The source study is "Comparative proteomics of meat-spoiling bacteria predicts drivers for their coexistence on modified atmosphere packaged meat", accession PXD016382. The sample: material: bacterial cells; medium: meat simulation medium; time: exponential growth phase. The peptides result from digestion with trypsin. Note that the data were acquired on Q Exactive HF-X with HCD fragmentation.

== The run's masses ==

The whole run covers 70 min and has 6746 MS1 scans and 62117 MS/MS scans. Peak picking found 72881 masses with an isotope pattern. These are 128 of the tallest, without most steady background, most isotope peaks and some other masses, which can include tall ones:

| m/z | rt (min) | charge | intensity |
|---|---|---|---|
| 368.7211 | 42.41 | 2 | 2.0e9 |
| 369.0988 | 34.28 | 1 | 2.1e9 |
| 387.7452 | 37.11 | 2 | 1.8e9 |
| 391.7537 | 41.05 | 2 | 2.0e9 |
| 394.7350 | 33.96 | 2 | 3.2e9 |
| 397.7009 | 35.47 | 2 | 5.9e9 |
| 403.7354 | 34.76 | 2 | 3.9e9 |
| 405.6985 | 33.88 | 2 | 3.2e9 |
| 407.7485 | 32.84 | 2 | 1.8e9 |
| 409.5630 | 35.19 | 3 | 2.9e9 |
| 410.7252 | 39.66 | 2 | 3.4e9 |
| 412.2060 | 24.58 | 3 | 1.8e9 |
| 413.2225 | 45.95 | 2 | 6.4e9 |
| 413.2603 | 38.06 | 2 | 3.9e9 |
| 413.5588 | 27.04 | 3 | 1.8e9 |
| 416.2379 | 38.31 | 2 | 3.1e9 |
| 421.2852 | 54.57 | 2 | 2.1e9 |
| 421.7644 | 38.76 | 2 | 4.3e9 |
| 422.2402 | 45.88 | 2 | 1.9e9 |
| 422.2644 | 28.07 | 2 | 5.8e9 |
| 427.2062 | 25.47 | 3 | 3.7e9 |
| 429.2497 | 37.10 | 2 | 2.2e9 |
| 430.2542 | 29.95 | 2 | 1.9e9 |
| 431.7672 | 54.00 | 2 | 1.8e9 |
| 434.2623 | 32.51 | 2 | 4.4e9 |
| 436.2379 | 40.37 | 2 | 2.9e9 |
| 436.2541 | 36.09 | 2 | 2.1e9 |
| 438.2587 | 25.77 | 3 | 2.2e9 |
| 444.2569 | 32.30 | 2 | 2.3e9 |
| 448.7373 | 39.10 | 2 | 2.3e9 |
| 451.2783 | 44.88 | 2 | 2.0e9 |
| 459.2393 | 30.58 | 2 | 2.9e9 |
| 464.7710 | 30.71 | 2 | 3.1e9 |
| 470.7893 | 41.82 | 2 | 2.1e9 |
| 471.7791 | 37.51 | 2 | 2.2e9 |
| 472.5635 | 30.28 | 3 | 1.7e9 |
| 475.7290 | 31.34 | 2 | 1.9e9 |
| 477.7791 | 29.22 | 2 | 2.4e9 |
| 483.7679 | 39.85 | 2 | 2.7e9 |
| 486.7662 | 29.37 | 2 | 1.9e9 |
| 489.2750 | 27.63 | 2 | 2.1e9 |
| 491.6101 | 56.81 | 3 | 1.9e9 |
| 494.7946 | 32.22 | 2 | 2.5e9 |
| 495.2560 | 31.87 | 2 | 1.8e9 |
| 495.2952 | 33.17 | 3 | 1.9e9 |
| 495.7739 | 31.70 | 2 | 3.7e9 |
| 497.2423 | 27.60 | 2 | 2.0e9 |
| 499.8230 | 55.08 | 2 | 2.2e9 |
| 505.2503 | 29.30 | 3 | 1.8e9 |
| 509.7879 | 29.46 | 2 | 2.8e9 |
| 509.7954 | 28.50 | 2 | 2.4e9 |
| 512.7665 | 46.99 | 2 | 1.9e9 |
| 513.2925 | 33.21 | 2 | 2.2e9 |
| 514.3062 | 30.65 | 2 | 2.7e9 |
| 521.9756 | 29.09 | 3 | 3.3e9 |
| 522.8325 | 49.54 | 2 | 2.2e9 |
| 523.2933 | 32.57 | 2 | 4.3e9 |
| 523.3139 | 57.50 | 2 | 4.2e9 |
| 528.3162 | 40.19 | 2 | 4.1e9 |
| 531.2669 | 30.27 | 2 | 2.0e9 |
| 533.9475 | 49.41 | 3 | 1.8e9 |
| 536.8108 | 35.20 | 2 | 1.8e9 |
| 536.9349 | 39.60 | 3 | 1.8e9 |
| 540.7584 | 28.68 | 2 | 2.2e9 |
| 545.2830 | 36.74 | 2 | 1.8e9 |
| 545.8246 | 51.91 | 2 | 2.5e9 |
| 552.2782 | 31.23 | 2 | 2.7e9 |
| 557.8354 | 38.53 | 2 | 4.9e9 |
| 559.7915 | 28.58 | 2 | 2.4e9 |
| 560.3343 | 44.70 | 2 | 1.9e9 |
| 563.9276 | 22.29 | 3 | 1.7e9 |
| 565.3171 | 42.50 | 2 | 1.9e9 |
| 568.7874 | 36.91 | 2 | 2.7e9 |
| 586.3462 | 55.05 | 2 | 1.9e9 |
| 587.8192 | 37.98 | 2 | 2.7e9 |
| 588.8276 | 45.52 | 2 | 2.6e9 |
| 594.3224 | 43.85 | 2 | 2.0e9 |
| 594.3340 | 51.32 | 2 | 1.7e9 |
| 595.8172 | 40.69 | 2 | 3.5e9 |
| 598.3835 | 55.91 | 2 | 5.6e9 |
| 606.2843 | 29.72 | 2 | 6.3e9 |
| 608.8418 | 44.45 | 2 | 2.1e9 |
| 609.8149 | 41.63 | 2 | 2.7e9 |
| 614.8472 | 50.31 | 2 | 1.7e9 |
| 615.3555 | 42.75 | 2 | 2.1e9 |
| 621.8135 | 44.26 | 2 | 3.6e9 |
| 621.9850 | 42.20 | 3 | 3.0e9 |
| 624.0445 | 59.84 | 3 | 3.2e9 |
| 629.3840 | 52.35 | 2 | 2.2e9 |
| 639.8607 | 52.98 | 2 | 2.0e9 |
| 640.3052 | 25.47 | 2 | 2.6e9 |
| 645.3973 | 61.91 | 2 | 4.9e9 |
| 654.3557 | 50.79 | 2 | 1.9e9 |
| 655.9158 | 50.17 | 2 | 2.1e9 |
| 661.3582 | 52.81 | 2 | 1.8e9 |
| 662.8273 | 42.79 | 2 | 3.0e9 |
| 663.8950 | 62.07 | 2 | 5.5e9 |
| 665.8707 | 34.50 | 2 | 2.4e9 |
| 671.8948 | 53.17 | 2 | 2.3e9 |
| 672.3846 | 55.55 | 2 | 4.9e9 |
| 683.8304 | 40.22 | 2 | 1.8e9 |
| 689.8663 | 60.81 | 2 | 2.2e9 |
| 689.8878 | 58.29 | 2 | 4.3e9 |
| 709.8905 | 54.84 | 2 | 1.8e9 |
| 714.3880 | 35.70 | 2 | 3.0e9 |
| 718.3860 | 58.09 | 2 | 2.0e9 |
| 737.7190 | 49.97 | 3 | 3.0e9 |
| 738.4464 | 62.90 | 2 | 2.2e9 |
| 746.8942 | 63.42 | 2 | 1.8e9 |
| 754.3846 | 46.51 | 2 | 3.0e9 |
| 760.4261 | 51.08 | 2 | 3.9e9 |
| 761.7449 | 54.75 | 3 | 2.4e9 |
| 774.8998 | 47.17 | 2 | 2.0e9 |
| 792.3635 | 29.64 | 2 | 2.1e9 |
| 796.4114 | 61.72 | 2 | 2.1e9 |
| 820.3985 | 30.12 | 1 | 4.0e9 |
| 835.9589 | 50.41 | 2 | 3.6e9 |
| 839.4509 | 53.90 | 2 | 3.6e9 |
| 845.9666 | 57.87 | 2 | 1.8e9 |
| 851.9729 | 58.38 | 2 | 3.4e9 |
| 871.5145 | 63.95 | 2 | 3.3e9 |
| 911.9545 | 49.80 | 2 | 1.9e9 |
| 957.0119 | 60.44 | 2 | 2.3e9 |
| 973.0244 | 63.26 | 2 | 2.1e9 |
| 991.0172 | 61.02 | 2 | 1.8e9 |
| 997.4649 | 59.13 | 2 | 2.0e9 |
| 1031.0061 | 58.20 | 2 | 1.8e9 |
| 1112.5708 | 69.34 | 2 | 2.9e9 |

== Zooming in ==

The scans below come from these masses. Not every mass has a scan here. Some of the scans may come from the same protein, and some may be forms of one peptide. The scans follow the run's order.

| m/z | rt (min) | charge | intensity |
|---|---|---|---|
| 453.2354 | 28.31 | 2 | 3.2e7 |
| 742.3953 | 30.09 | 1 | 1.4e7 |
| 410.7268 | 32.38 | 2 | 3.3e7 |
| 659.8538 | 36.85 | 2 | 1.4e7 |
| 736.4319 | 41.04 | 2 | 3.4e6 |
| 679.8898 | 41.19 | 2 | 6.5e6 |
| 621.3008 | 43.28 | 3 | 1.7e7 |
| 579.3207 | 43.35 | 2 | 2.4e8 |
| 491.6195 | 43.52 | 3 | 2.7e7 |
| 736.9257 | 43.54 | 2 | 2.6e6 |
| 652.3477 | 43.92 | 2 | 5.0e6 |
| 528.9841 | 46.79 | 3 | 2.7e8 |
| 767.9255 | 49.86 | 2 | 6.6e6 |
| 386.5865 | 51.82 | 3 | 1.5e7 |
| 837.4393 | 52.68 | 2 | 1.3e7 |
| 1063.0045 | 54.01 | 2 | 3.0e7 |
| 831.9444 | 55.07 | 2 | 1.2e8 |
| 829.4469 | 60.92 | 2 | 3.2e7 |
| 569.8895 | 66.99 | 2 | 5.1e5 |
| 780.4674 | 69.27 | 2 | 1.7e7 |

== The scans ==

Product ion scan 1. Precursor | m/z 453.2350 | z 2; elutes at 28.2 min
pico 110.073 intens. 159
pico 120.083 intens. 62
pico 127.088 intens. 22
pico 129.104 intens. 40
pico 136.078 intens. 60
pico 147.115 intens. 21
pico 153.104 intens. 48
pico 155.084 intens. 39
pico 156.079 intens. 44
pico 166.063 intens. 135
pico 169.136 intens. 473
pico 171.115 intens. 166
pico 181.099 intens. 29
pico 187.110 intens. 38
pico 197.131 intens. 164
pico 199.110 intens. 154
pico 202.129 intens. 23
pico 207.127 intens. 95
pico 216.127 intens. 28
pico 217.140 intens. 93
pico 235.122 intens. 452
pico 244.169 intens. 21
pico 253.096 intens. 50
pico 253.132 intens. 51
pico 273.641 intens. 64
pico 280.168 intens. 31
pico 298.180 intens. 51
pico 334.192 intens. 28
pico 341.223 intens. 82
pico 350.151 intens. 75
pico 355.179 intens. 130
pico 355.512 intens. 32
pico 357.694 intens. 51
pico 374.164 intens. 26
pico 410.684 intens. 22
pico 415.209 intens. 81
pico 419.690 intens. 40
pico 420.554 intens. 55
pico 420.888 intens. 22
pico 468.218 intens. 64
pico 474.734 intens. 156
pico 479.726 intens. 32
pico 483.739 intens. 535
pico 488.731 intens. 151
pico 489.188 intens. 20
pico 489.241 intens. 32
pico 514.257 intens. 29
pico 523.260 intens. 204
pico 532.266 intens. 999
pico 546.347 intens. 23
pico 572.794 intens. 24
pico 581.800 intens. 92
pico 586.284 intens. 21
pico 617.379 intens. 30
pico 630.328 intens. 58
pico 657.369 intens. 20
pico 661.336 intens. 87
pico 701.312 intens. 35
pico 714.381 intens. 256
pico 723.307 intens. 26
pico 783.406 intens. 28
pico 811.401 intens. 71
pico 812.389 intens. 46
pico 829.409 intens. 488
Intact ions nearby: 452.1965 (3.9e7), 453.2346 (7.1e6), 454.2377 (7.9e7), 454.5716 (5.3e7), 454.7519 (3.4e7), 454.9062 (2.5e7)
First choice: no confident match

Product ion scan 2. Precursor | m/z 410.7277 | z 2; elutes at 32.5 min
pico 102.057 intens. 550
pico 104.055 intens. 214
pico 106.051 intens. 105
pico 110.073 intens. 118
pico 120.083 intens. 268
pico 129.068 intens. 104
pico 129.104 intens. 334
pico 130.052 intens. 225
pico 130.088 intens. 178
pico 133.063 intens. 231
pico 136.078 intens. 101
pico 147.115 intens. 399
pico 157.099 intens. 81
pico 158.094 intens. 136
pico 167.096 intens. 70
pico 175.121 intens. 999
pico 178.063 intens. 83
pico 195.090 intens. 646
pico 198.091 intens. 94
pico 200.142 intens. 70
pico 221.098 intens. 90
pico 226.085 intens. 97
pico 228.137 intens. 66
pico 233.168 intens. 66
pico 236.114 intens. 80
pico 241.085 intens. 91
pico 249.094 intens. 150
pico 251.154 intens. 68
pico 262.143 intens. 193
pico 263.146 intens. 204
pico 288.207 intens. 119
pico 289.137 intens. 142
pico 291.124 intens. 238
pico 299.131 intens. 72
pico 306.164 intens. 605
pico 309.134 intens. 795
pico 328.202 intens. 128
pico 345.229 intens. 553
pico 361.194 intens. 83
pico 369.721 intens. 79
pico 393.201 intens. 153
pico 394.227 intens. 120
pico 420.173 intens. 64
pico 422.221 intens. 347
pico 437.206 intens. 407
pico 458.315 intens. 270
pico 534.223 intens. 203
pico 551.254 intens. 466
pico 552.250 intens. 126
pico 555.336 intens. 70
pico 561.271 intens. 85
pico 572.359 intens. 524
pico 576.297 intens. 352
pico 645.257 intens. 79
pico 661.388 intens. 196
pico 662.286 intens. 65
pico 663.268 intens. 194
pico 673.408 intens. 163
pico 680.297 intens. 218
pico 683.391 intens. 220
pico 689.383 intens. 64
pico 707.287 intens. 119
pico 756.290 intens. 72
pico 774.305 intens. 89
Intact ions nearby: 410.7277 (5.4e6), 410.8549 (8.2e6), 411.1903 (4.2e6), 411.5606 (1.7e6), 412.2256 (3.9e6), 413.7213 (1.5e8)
First choice: M[Oxidation]TNLGIR [0.99]
Source protein: Glycine/betaine ABC transporter (CKN69_11005, A0A2R8A0U3)
Assignments: 175.12 y1, 288.21 y2, 345.23 y3, 458.32 y4, 572.36 y5, 673.41 y6, 249.09 b2, 158.09 y1-NH3, 328.20 y3-NH3, 555.34 y5-NH3, 221.10 a2, 104.06 imm. M
Probable co-eluting peptide: GHNLEENMMR/3 at m/z 410.86, with 195.09 b2, 306.16 y2, 309.13 b3, 422.22 b4, 437.21 y3, 551.25 y4, 680.30 y5

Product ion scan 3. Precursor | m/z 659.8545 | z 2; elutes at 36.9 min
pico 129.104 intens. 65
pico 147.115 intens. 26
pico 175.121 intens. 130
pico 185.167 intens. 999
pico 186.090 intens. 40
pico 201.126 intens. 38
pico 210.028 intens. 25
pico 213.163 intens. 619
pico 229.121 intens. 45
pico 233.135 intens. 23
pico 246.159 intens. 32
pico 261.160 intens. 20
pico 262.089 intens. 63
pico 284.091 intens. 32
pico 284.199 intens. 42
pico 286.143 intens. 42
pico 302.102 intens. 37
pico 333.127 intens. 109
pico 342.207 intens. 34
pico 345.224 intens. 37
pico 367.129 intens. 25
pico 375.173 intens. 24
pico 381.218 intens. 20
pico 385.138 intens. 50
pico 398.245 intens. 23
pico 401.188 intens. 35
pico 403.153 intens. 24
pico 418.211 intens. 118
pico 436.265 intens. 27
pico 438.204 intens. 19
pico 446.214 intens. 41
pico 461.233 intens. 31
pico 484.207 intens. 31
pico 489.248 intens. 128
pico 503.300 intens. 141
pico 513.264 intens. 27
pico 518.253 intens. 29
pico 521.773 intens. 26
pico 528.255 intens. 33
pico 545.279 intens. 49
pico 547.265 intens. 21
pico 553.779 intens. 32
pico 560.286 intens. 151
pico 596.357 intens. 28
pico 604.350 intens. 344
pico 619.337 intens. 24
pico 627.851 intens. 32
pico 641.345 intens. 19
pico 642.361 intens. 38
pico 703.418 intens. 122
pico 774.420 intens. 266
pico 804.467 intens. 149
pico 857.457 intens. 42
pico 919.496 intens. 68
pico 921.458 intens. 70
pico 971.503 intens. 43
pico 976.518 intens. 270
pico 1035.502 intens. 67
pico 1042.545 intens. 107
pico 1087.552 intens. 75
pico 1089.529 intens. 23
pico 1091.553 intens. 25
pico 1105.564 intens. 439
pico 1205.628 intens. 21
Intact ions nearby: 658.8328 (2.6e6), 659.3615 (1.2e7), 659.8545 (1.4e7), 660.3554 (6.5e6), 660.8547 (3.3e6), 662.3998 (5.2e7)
First choice: LVANM[Oxidation]ITAAGADR [0.99]
Source protein: Ribose-phosphate pyrophosphokinase (prs, A0A2R8A412)
Assignments: 175.12 y1, 418.21 y4, 489.25 y5, 560.29 y6, 774.42 y8, 921.46 y9, 461.23 y9++, 1035.50 y10, 518.25 y10++, 553.78 y11++, 213.16 b2, 284.20 b3, 398.25 b4, 545.28 b5, 401.19 y4-NH3, 857.46 y9-CH4SO, 971.50 y10-CH4SO, 1042.55 y11-CH4SO, 521.77 y11-CH4SO++, 381.22 b4-NH3, 528.26 b5-NH3, 641.35 b6-NH3, 185.17 a2, 627.85 prec-CH4SO++, 186.09 internal AN, 262.09 internal NM[Oxidation], 333.13 internal ANM[Oxidation], 375.17 internal NM[Oxidation]I, 446.21 internal ANM[Oxidation]I
Probable co-eluting peptide: LVEGDTVTGTVAR/2 at m/z 659.36, with 246.16 y2, 342.21 b3, 503.30 y5, 604.35 y6, 703.42 y7, 804.47 y8, 919.50 y9, 976.52 y10, 1105.56 y11

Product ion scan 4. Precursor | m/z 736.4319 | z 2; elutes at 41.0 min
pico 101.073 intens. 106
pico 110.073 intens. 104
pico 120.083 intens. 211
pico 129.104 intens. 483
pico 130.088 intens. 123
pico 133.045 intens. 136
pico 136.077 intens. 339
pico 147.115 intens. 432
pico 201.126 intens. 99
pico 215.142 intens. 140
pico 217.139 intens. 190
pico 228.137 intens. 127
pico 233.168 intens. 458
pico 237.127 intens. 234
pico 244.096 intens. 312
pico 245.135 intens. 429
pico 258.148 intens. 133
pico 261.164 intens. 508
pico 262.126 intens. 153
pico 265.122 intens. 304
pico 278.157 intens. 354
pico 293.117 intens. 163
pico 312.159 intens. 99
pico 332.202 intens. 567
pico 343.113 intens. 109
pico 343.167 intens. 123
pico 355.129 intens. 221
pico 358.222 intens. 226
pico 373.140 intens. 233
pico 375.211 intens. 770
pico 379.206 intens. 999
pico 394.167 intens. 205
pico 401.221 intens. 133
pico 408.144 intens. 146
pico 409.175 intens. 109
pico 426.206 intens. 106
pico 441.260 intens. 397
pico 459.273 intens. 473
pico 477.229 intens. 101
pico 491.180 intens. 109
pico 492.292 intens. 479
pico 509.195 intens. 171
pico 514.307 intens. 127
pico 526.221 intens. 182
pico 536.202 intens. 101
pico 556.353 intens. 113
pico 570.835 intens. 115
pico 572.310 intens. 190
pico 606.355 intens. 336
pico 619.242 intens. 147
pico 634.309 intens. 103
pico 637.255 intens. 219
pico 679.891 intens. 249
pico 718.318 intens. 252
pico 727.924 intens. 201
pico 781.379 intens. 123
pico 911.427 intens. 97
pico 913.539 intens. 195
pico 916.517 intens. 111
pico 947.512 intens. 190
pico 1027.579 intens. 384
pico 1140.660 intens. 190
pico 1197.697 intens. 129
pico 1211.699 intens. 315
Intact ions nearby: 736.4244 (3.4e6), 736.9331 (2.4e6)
First choice: IFALNSNRPLAQK [0.99]
Source protein: Ribose-phosphate pyrophosphokinase (prs, A0A2R8A412)
Assignments: 147.12 y1, 556.35 y5, 913.54 y8, 1027.58 y9, 1140.66 y10, 570.84 y10++, 1211.70 y11, 606.36 y11++, 679.89 y12++, 261.16 b2, 332.20 b3, 916.52 b8, 1197.70 b11, 129.10 y1-H2O, 130.09 y1-NH3, 258.15 y2-NH3, 233.17 a2, 727.92 prec-NH3++, 101.07 imm. Q, 120.08 imm. F

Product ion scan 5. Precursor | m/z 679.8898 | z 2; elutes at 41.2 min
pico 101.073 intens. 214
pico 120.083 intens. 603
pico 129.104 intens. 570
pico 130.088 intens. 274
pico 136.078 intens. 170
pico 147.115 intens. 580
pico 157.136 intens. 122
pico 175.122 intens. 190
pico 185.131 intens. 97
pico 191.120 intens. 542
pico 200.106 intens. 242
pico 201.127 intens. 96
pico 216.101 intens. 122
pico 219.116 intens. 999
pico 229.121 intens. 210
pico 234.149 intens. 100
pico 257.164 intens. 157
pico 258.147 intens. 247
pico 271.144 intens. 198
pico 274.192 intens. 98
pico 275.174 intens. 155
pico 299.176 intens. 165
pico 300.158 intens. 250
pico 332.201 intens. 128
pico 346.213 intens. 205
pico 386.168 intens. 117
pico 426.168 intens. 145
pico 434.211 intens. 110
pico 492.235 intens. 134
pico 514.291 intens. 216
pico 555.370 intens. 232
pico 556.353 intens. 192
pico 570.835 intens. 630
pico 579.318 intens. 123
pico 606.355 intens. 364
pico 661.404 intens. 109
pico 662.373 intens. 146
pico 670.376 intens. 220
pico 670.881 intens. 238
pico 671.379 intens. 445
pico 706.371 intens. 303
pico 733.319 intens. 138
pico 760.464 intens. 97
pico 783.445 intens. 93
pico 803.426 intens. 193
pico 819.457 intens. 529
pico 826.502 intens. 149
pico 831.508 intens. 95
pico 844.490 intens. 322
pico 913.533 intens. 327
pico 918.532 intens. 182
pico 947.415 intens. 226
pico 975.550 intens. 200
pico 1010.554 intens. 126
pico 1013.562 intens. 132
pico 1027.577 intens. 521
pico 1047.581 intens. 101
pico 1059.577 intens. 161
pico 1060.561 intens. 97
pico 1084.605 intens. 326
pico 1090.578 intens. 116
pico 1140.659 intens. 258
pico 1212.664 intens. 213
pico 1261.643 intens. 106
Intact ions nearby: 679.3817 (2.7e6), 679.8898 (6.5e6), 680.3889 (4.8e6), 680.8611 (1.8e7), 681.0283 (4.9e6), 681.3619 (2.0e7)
Compared with scan 4, the neutral mass is about 113.08 Da lighter. Recurring here: that scan's y1, y5, y8, y9, y10, y10++ and y11++. Moved by the same mass: that scan's b3 to 219.12 (b2 here), b8 to 803.43 (b7 here), b11 to 1084.61 (b10 here).
First choice: FALNSNRPLAQK [0.99]
Source protein: Ribose-phosphate pyrophosphokinase (prs, A0A2R8A412)
Assignments: 147.12 y1, 275.17 y2, 346.21 y3, 556.35 y5, 826.50 y7, 913.53 y8, 1027.58 y9, 514.29 y9++, 1140.66 y10, 570.84 y10++, 606.36 y11++, 219.12 b2, 332.20 b3, 803.43 b7, 1013.56 b9, 1084.61 b10, 1212.66 b11, 129.10 y1-H2O, 130.09 y1-NH3, 257.16 y2-H2O, 258.15 y2-NH3, 1010.55 y9-NH3, 191.12 a2, 670.88 prec-H2O++, 671.38 prec-NH3++, 157.14 internal AL-CO, 185.13 internal AL, 200.11 internal AQ, 299.18 internal ALN, 101.07 imm. Q, 120.08 imm. F

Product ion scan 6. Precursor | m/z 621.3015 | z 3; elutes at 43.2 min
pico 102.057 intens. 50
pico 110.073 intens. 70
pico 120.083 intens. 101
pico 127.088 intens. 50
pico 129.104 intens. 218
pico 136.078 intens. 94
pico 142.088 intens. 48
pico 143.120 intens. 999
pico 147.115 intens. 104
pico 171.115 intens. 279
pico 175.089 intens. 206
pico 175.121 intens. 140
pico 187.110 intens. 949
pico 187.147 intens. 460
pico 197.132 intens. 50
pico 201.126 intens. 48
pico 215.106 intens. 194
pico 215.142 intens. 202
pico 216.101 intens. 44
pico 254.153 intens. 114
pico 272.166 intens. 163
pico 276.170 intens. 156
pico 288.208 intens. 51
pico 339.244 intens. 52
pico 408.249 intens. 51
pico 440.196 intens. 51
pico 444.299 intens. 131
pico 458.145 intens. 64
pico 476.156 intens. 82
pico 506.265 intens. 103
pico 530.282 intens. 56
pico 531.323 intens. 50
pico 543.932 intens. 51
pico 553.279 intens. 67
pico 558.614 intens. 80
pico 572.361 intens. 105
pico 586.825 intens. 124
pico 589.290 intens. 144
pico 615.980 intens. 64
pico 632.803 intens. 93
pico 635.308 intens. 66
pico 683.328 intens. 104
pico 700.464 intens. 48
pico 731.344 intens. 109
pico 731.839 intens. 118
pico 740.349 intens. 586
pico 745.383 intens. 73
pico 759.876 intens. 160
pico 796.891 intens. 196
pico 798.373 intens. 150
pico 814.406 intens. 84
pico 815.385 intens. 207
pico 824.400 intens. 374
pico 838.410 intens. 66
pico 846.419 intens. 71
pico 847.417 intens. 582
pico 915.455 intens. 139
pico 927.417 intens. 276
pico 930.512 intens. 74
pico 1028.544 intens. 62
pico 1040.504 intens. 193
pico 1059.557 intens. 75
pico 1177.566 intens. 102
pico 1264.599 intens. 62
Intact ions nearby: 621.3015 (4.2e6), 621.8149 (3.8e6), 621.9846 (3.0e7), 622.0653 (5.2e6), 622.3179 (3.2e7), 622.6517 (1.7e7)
First choice: none found

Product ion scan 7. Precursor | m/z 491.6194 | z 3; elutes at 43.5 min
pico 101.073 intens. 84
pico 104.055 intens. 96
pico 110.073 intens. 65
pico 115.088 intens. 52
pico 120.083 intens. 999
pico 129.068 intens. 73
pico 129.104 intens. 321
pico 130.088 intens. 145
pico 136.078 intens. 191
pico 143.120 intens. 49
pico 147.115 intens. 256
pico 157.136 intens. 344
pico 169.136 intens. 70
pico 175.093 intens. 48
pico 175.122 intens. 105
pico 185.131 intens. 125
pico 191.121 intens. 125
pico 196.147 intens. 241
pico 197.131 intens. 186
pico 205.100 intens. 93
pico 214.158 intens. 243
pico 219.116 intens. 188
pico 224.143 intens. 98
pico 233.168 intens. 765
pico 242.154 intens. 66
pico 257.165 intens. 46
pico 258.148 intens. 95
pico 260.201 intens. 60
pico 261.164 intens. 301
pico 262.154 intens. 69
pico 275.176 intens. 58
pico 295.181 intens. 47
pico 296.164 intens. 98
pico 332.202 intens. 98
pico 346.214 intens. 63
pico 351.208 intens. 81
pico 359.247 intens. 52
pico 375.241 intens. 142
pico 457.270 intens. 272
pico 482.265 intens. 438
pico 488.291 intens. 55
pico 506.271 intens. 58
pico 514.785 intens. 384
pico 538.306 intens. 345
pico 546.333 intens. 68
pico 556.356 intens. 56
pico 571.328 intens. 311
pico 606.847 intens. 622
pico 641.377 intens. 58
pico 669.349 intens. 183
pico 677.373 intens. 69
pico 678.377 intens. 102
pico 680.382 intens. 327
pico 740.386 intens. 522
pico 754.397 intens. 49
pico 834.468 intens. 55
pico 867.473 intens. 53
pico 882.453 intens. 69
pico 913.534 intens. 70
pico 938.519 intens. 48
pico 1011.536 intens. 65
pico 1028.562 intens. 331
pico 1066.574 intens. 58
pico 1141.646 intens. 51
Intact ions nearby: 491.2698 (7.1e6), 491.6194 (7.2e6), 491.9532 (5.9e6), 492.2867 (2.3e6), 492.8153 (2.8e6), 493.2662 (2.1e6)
Compared with scan 4, the neutral mass is about 0.99 Da heavier. Recurring here: that scan's b2, b3, y1, y5 and y8. Shifted by that mass, divided by the ion's charge: scan 4's y9 to 1028.56, y10 to 1141.65, y10++ to 571.33, y11++ to 606.85, y12++ to 680.38.
First choice: IFALN[Deamidated]SNRPLAQK [0.99]
Source protein: Ribose-phosphate pyrophosphokinase (prs, A0A2R8A412)
Assignments: 147.12 y1, 275.18 y2, 346.21 y3, 556.36 y5, 913.53 y8, 457.27 y8++, 1028.56 y9, 514.79 y9++, 1141.65 y10, 571.33 y10++, 606.85 y11++, 680.38 y12++, 261.16 b2, 332.20 b3, 129.10 y1-H2O, 130.09 y1-NH3, 257.17 y2-H2O, 258.15 y2-NH3, 1011.54 y9-NH3, 506.27 y9-NH3++, 233.17 a2, 157.14 internal AL-CO, 185.13 internal AL, 191.12 internal FA-CO, 219.12 internal FA, 101.07 imm. Q, 120.08 imm. F

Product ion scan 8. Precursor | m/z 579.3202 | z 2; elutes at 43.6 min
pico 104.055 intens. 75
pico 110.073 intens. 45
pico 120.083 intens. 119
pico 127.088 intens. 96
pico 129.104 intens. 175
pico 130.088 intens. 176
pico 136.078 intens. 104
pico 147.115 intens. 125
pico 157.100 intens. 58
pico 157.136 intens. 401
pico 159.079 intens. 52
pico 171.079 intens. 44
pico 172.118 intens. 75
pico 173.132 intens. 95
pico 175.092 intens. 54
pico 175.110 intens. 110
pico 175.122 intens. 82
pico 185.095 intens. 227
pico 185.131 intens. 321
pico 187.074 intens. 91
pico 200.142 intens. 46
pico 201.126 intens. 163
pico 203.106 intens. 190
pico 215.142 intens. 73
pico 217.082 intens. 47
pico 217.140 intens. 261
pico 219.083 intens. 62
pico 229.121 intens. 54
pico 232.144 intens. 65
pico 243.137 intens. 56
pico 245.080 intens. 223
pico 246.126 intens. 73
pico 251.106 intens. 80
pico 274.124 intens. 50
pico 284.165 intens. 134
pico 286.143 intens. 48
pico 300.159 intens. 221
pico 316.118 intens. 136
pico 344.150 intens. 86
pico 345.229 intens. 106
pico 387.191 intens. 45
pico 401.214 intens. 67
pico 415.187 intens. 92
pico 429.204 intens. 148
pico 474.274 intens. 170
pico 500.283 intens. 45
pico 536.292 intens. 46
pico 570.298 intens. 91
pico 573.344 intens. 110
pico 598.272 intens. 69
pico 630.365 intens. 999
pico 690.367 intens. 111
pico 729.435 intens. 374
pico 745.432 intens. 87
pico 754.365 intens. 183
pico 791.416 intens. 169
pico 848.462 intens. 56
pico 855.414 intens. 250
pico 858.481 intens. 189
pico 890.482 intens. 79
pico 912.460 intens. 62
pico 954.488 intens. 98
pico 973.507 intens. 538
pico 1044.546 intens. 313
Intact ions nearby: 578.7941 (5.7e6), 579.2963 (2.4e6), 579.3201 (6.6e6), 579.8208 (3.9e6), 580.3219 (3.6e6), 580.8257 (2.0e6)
First choice: IADEVGVELGR [0.99]
Source protein: Ribose-phosphate pyrophosphokinase (prs, A0A2R8A412)
Assignments: 175.12 y1, 232.14 y2, 345.23 y3, 474.27 y4, 573.34 y5, 630.37 y6, 729.44 y7, 858.48 y8, 973.51 y9, 1044.55 y10, 185.13 b2, 300.16 b3, 429.20 b4, 157.14 a2, 129.10 internal VG-CO, 157.10 internal VG, 159.08 internal AD-CO, 187.07 internal AD, 201.13 internal EV-CO, 215.14 internal EL-CO, 229.12 internal EV, 243.14 internal EL, 245.08 internal DE, 286.14 internal EVG, 316.12 internal ADE, 344.15 internal DEV, 415.19 internal ADEV

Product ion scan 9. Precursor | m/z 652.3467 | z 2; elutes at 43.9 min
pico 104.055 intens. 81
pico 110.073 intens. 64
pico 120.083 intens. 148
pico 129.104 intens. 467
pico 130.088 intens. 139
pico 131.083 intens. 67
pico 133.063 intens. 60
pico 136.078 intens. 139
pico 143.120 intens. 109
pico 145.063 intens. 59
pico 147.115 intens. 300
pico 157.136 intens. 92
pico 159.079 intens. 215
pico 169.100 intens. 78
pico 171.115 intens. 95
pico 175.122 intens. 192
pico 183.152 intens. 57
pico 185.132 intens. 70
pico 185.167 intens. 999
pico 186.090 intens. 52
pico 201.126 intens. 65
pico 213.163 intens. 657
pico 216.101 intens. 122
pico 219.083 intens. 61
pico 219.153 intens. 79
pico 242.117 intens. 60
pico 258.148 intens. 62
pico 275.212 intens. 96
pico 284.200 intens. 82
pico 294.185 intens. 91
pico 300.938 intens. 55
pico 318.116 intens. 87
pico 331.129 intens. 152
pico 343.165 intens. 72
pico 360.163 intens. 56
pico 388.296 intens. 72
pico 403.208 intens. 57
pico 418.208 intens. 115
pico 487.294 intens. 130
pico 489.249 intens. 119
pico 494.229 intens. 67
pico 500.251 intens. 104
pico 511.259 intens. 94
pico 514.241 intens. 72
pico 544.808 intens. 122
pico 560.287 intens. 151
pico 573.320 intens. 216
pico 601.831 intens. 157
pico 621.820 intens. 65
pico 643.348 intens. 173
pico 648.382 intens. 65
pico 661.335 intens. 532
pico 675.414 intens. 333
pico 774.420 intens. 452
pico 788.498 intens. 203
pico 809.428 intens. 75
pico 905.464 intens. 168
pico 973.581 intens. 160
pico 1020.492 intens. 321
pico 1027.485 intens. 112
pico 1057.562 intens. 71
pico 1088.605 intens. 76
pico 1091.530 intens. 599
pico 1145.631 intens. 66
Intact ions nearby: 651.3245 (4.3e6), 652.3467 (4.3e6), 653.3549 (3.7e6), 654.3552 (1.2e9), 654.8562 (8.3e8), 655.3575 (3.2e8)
Relative to scan 3, this peptide measures about 15.02 Da lighter. Recurring here: that scan's b2, b3, y1, y4, y5, y6 and y8. Moved by the same mass: scan 3's y10 to 1020.49.
First choice: LVAN[Deamidated]MITAAGADR [0.99]
Source protein: Ribose-phosphate pyrophosphokinase (prs, A0A2R8A412)
Assignments: 175.12 y1, 418.21 y4, 489.25 y5, 560.29 y6, 661.34 y7, 774.42 y8, 905.46 y9, 1020.49 y10, 1091.53 y11, 213.16 b2, 284.20 b3, 185.17 a2, 143.12 internal VA-CO, 171.12 internal VA, 318.12 internal AN[Deamidated]M, 360.16 internal N[Deamidated]MI, 104.06 imm. M

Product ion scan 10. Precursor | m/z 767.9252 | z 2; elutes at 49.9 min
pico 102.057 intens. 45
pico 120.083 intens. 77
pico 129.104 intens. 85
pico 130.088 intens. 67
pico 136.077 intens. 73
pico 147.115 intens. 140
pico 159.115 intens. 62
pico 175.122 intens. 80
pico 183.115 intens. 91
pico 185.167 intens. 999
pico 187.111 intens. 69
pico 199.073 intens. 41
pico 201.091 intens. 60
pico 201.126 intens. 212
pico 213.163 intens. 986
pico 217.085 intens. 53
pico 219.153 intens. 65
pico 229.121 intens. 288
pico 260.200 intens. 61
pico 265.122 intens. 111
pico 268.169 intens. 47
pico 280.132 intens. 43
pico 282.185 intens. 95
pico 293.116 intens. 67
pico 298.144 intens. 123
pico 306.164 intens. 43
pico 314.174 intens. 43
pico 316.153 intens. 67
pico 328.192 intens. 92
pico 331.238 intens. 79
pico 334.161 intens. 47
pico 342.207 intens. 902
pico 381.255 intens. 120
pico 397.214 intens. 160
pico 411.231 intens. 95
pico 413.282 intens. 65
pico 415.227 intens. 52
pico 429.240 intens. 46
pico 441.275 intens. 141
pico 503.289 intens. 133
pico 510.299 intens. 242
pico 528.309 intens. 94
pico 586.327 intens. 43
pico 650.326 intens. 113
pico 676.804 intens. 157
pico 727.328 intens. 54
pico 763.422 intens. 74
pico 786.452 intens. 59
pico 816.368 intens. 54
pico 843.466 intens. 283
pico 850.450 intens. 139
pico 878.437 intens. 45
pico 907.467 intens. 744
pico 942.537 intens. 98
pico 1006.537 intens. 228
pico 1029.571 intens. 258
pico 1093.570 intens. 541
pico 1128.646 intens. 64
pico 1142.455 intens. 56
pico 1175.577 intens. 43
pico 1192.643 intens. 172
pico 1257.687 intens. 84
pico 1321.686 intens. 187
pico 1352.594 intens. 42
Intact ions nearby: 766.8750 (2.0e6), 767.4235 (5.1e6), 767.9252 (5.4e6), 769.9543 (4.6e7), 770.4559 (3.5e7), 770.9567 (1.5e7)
First choice: IVEVSVGSLM[Oxidation]GDAIK at M+1 [0.99]
Source protein: Ribose-phosphate pyrophosphokinase (prs, A0A2R8A412)
Assignments: 147.12 y1, 260.20 y2, 331.24 y3, 503.29 y5, 650.33 y6, 850.45 y8, 907.47 y9, 1006.54 y10, 1093.57 y11, 1192.64 y12, 1321.69 y13, 213.16 b2, 342.21 b3, 441.28 b4, 528.31 b5, 129.10 y1-H2O, 130.09 y1-NH3, 429.24 y4-NH3, 586.33 y6-CH4SO, 843.47 y9-CH4SO, 942.54 y10-CH4SO, 1029.57 y11-CH4SO, 1128.65 y12-CH4SO, 1257.69 y13-CH4SO, 510.30 b5-H2O, 185.17 a2, 413.28 a4, 159.12 internal VS-CO, 183.12 internal SL-H2O, 187.11 internal VS, 201.13 internal SL, 229.12 internal VE, 298.14 internal EVS-H2O, 316.15 internal EVS, 328.19 internal VEV, 415.23 internal VEVS, 102.06 imm. E

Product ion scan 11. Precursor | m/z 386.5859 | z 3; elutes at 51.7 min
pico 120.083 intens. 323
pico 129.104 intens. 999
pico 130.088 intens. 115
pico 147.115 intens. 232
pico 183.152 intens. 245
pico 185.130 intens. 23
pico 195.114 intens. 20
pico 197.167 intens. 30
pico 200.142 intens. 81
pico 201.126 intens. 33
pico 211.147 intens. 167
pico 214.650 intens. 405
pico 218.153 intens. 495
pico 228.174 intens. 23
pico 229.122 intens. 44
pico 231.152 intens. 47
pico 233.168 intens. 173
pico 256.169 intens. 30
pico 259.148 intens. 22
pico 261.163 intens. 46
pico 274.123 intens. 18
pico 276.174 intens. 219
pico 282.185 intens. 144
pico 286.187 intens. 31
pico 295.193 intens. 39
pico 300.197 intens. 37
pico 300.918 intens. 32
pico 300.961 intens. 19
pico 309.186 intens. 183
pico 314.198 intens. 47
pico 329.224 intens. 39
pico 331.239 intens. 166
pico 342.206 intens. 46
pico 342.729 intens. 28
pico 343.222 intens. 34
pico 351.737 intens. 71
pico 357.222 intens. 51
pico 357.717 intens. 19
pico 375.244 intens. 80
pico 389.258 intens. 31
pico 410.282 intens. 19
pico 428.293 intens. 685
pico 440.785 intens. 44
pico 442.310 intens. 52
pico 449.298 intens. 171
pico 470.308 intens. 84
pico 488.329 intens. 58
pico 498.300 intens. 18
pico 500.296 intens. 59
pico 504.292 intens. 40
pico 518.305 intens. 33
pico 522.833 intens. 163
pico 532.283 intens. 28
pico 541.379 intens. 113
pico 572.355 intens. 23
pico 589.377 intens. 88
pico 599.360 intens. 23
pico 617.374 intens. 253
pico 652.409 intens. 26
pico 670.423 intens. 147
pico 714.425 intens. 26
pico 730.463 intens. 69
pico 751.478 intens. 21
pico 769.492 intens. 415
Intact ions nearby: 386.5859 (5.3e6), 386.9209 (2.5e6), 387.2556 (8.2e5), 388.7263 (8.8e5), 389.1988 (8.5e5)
First choice: LFKVELPIAK [0.75]; LFKVELPLAK [0.25]
Source protein: Glycine/betaine ABC transporter (CKN69_11005, A0A2R8A0U3)
Assignments for the leading candidate: 147.12 y1, 218.15 y2, 331.24 y3, 428.29 y4, 214.65 y4++, 541.38 y5, 670.42 y6, 769.49 y7, 449.30 y8++, 522.83 y9++, 261.16 b2, 389.26 b3, 488.33 b4, 617.37 b5, 730.46 b6, 129.10 y1-H2O, 130.09 y1-NH3, 200.14 y2-H2O, 201.13 y2-NH3, 410.28 y4-H2O, 652.41 y6-H2O, 751.48 y7-H2O, 440.79 y8-NH3++, 599.36 b5-H2O, 357.22 b6-NH3++, 233.17 a2, 589.38 a5, 183.15 internal LP-CO, 185.13 internal IA, 211.15 internal LP, 228.17 internal KV, 229.12 internal VE, 276.17 internal FK, 282.19 internal PIA, 342.21 internal VEL, 375.24 internal FKV, 504.29 internal FKVE, 120.08 imm. F

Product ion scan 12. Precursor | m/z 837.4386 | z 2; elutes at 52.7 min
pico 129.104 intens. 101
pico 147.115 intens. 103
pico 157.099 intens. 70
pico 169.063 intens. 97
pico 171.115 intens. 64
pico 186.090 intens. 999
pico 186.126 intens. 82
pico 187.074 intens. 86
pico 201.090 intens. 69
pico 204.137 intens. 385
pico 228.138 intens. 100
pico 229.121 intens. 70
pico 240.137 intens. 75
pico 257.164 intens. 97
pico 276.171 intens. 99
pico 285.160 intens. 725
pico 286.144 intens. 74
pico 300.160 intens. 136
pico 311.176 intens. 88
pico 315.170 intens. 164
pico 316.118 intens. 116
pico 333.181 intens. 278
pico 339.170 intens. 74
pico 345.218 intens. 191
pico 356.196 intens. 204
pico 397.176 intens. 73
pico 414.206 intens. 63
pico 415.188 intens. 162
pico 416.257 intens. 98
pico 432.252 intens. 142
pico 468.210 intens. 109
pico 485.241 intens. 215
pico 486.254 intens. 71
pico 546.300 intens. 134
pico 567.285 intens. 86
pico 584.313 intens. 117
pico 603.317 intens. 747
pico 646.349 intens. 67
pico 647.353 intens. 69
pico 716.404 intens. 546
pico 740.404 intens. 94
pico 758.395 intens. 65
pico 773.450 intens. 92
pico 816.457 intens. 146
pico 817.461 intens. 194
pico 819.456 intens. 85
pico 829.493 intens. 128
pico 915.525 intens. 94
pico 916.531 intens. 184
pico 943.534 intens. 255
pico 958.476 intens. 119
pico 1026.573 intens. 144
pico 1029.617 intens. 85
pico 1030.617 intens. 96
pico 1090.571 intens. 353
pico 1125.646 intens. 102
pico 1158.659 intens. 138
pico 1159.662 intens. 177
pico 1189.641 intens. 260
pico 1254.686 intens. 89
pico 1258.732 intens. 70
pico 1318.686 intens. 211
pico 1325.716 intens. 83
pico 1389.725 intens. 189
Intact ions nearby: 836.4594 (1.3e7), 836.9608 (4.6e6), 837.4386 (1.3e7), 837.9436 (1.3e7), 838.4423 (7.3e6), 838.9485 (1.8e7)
First choice: ANVAEVM[Oxidation]NIIGNVEGK [0.99]
Source protein: Ribose-phosphate pyrophosphokinase (prs, A0A2R8A412)
Assignments: 147.12 y1, 204.14 y2, 333.18 y3, 432.25 y4, 546.30 y5, 603.32 y6, 716.40 y7, 829.49 y8, 943.53 y9, 1090.57 y10, 1189.64 y11, 1318.69 y12, 1389.73 y13, 186.09 b2, 285.16 b3, 356.20 b4, 485.24 b5, 584.31 b6, 958.48 b9, 129.10 y1-H2O, 186.13 y2-H2O, 315.17 y3-H2O, 1026.57 y10-CH4SO, 1125.65 y11-CH4SO, 1254.69 y12-CH4SO, 1325.72 y13-CH4SO, 169.06 b2-NH3, 339.17 b4-NH3, 567.29 b6-NH3, 257.16 a3, 171.12 internal VA, 187.07 internal EG, 201.09 internal AE, 228.14 internal NI, 229.12 internal EV, 300.16 internal VAE, 414.21 internal NVAE
Probable co-eluting peptide: VGEEVEIVGITEAPTK/2 at m/z 835.96, with 157.10 b2, 286.14 b3, 345.22 y3, 415.19 b4, 416.26 y4, 646.35 y6, 816.46 y8, 915.53 y9

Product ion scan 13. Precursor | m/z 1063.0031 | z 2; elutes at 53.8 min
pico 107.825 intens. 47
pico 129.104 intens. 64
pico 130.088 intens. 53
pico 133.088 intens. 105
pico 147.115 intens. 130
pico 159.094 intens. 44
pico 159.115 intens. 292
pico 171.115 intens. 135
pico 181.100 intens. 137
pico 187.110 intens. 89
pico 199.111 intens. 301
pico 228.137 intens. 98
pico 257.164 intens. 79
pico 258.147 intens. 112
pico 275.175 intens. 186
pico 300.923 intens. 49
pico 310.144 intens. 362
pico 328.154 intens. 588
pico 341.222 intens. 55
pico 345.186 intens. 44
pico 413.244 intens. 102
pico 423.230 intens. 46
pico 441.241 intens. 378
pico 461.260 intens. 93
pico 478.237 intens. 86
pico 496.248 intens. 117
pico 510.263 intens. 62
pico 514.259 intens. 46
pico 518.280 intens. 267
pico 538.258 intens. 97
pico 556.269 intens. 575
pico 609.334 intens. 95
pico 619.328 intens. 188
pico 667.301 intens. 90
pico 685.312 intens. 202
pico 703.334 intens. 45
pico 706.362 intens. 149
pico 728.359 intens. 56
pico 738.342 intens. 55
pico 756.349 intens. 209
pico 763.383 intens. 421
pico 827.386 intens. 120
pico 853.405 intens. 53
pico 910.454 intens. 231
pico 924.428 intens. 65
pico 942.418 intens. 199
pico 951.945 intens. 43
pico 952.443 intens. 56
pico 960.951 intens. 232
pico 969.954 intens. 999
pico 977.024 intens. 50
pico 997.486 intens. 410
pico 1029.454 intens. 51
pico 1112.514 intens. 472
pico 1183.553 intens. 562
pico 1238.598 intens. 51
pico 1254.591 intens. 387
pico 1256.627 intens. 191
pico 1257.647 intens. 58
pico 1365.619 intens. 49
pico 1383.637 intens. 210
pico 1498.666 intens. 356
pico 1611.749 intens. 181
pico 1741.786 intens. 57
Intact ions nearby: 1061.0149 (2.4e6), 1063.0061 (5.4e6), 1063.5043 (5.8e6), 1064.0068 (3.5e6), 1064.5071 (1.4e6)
First choice: SVPTELDEAADSFGSTGWQK [0.99]
Source protein: Glycine/betaine ABC transporter (CKN69_11005, A0A2R8A0U3)
Assignments: 147.12 y1, 275.18 y2, 461.26 y3, 518.28 y4, 619.33 y5, 706.36 y6, 763.38 y7, 910.45 y8, 997.49 y9, 1112.51 y10, 1183.55 y11, 1254.59 y12, 1383.64 y13, 1498.67 y14, 1611.75 y15, 969.95 y18++, 187.11 b2, 514.26 b5, 129.10 y1-H2O, 130.09 y1-NH3, 257.16 y2-H2O, 258.15 y2-NH3, 1365.62 y13-H2O, 960.95 y18-H2O++, 496.25 b5-H2O, 609.33 b6-H2O, 853.41 b8-H2O, 159.12 a2, 171.12 internal PT-CO, 181.10 internal PT-H2O, 199.11 internal PT, 310.14 internal PTE-H2O, 328.15 internal PTE, 441.24 internal PTEL, 556.27 internal PTELD, 685.31 internal PTELDE, 159.09 imm. W

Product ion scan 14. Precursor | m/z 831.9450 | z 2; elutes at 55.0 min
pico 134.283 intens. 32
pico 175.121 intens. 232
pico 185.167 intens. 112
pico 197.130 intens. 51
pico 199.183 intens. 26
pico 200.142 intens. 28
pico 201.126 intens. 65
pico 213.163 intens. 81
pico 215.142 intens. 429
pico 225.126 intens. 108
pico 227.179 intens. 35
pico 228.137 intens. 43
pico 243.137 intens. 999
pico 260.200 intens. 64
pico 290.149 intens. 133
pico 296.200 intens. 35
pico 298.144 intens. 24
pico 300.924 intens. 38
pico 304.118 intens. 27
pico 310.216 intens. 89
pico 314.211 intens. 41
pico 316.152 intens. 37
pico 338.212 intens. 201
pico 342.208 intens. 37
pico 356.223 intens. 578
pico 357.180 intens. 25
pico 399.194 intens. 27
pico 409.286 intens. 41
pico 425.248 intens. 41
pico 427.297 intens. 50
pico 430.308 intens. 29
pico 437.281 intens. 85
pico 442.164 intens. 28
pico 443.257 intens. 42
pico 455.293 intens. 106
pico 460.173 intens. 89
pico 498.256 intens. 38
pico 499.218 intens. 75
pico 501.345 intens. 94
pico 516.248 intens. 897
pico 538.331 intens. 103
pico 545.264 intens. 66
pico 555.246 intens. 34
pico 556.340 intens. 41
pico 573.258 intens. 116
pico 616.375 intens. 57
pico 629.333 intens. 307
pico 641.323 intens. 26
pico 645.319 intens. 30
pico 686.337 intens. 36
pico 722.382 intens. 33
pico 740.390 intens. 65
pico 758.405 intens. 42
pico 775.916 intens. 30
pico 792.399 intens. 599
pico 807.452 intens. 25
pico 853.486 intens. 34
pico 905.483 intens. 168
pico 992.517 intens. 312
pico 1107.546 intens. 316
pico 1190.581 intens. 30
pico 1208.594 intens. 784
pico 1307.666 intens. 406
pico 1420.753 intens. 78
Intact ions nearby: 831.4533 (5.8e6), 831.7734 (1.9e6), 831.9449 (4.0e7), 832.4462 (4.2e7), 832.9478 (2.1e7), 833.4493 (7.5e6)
First choice: ELIVTDSIYLPEDR [0.99]
Source protein: Ribose-phosphate pyrophosphokinase (prs, A0A2R8A412)
Assignments: 175.12 y1, 290.15 y2, 516.25 y4, 629.33 y5, 792.40 y6, 905.48 y7, 992.52 y8, 1107.55 y9, 1208.59 y10, 1307.67 y11, 1420.75 y12, 243.14 b2, 356.22 b3, 455.29 b4, 556.34 b5, 758.41 b7, 499.22 y4-NH3, 1190.58 y10-H2O, 225.13 b2-H2O, 338.21 b3-H2O, 437.28 b4-H2O, 538.33 b5-H2O, 740.39 b7-H2O, 215.14 a2, 427.30 a4, 185.17 internal IV-CO, 199.18 internal LI-CO, 201.13 internal VT, 213.16 internal IV, 227.18 internal LI, 296.20 internal IVT-H2O, 298.14 internal VTD-H2O, 304.12 internal TDS, 314.21 internal IVT, 316.15 internal VTD

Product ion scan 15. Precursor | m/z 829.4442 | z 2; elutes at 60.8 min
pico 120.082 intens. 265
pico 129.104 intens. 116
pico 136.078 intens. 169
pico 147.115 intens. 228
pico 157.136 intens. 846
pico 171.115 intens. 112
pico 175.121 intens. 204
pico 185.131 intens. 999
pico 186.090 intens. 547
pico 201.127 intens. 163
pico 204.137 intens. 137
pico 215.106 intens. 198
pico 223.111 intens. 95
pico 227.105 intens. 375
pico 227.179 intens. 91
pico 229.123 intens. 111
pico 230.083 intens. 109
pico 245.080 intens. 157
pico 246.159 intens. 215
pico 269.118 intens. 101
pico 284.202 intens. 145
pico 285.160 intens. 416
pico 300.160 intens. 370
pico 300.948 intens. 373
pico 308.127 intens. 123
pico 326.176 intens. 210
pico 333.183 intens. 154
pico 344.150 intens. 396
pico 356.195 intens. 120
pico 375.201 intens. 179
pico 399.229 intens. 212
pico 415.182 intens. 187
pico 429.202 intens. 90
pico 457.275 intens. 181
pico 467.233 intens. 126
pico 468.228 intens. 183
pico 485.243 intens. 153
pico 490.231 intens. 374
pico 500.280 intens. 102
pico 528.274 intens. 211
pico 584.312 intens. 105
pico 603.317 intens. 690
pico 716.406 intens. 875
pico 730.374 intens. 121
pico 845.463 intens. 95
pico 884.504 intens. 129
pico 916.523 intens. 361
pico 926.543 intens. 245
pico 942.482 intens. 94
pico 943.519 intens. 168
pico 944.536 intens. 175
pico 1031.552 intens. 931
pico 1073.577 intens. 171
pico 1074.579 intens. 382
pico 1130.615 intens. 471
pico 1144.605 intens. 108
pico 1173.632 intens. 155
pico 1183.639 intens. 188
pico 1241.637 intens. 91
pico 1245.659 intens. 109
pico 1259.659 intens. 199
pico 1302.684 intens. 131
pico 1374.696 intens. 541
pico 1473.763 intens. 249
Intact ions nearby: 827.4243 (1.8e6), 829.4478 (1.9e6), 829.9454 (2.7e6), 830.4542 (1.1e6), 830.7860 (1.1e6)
Against scan 12, the neutral mass is about 15.99 Da lighter. Shared peaks include scan 12's b5, b6, y1, y2, y3, y6, y7 and y9. Shifted by that mass: that scan's b9 to 942.48, y10 to 1074.58, y11 to 1173.63, y12 to 1302.68.
First choice: ANVAEVMNIIGNVEGK [0.99]
Source protein: Ribose-phosphate pyrophosphokinase (prs, A0A2R8A412)
Assignments: 147.12 y1, 204.14 y2, 333.18 y3, 603.32 y6, 716.41 y7, 943.52 y9, 1074.58 y10, 1173.63 y11, 1302.68 y12, 186.09 b2, 285.16 b3, 356.20 b4, 485.24 b5, 584.31 b6, 942.48 b9, 129.10 y1-H2O, 467.23 b5-H2O, 284.20 internal IIG, 300.16 internal VAE, 399.23 internal VAEV

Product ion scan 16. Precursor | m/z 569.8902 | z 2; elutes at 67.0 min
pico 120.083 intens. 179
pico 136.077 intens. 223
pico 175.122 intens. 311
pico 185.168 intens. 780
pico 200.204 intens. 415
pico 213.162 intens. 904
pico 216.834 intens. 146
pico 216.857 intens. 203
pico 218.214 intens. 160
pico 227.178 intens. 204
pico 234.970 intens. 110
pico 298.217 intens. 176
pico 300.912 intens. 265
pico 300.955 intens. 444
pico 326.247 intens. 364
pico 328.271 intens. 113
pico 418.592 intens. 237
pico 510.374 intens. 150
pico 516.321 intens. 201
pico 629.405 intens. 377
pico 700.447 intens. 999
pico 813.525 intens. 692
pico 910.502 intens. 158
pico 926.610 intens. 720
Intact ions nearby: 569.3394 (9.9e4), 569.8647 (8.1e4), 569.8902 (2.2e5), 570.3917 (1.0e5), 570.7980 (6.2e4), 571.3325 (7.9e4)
First choice: IVILAIILDR [0.98]
Source protein: Glycine/betaine ABC transporter (CKN69_11005, A0A2R8A0U3)
Assignments: 175.12 y1, 516.32 y4, 629.41 y5, 700.45 y6, 813.53 y7, 926.61 y8, 213.16 b2, 326.25 b3, 510.37 b5, 185.17 a2, 227.18 internal IL, 298.22 internal ILA

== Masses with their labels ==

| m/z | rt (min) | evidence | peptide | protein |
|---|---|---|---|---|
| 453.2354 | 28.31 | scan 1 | no label | - |
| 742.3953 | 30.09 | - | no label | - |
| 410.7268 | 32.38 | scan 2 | M[Oxidation]TNLGIR | Glycine/betaine ABC transporter (A0A2R8A0U3) |
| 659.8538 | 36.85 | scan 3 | LVANM[Oxidation]ITAAGADR | prs |
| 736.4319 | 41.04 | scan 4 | IFALNSNRPLAQK | prs |
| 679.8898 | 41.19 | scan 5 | FALNSNRPLAQK | prs |
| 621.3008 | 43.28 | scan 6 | no label | - |
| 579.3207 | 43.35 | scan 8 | IADEVGVELGR | prs |
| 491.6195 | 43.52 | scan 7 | IFALN[Deamidated]SNRPLAQK | prs |
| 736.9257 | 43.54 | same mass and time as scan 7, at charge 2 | IFALN[Deamidated]SNRPLAQK | prs |
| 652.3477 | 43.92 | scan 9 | LVAN[Deamidated]MITAAGADR | prs |
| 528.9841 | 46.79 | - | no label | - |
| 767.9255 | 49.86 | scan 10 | IVEVSVGSLM[Oxidation]GDAIK at M+1 | prs |
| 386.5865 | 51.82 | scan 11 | LFKVELPIAK (I or L uncertain) | Glycine/betaine ABC transporter (A0A2R8A0U3) |
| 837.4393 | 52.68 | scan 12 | ANVAEVM[Oxidation]NIIGNVEGK | prs |
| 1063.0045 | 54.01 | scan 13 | SVPTELDEAADSFGSTGWQK | Glycine/betaine ABC transporter (A0A2R8A0U3) |
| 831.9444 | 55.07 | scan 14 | ELIVTDSIYLPEDR | prs |
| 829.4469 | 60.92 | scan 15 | ANVAEVMNIIGNVEGK | prs |
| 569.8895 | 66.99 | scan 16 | IVILAIILDR | Glycine/betaine ABC transporter (A0A2R8A0U3) |
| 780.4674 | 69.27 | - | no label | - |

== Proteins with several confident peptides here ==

- Scans 2, 11, 13 and 16: 4 peptides of Glycine/betaine ABC transporter (CKN69_11005, A0A2R8A0U3). These scans cover residues 173-209 and 261-270 of its 282 residues.
- Scans 3, 4, 5, 7, 8, 9, 10, 12, 14 and 15: 7 peptides of Ribose-phosphate pyrophosphokinase (prs, A0A2R8A412). These scans cover residues 12-35, 117-129, 205-220, 274-287 and 292-306 of its 326 residues.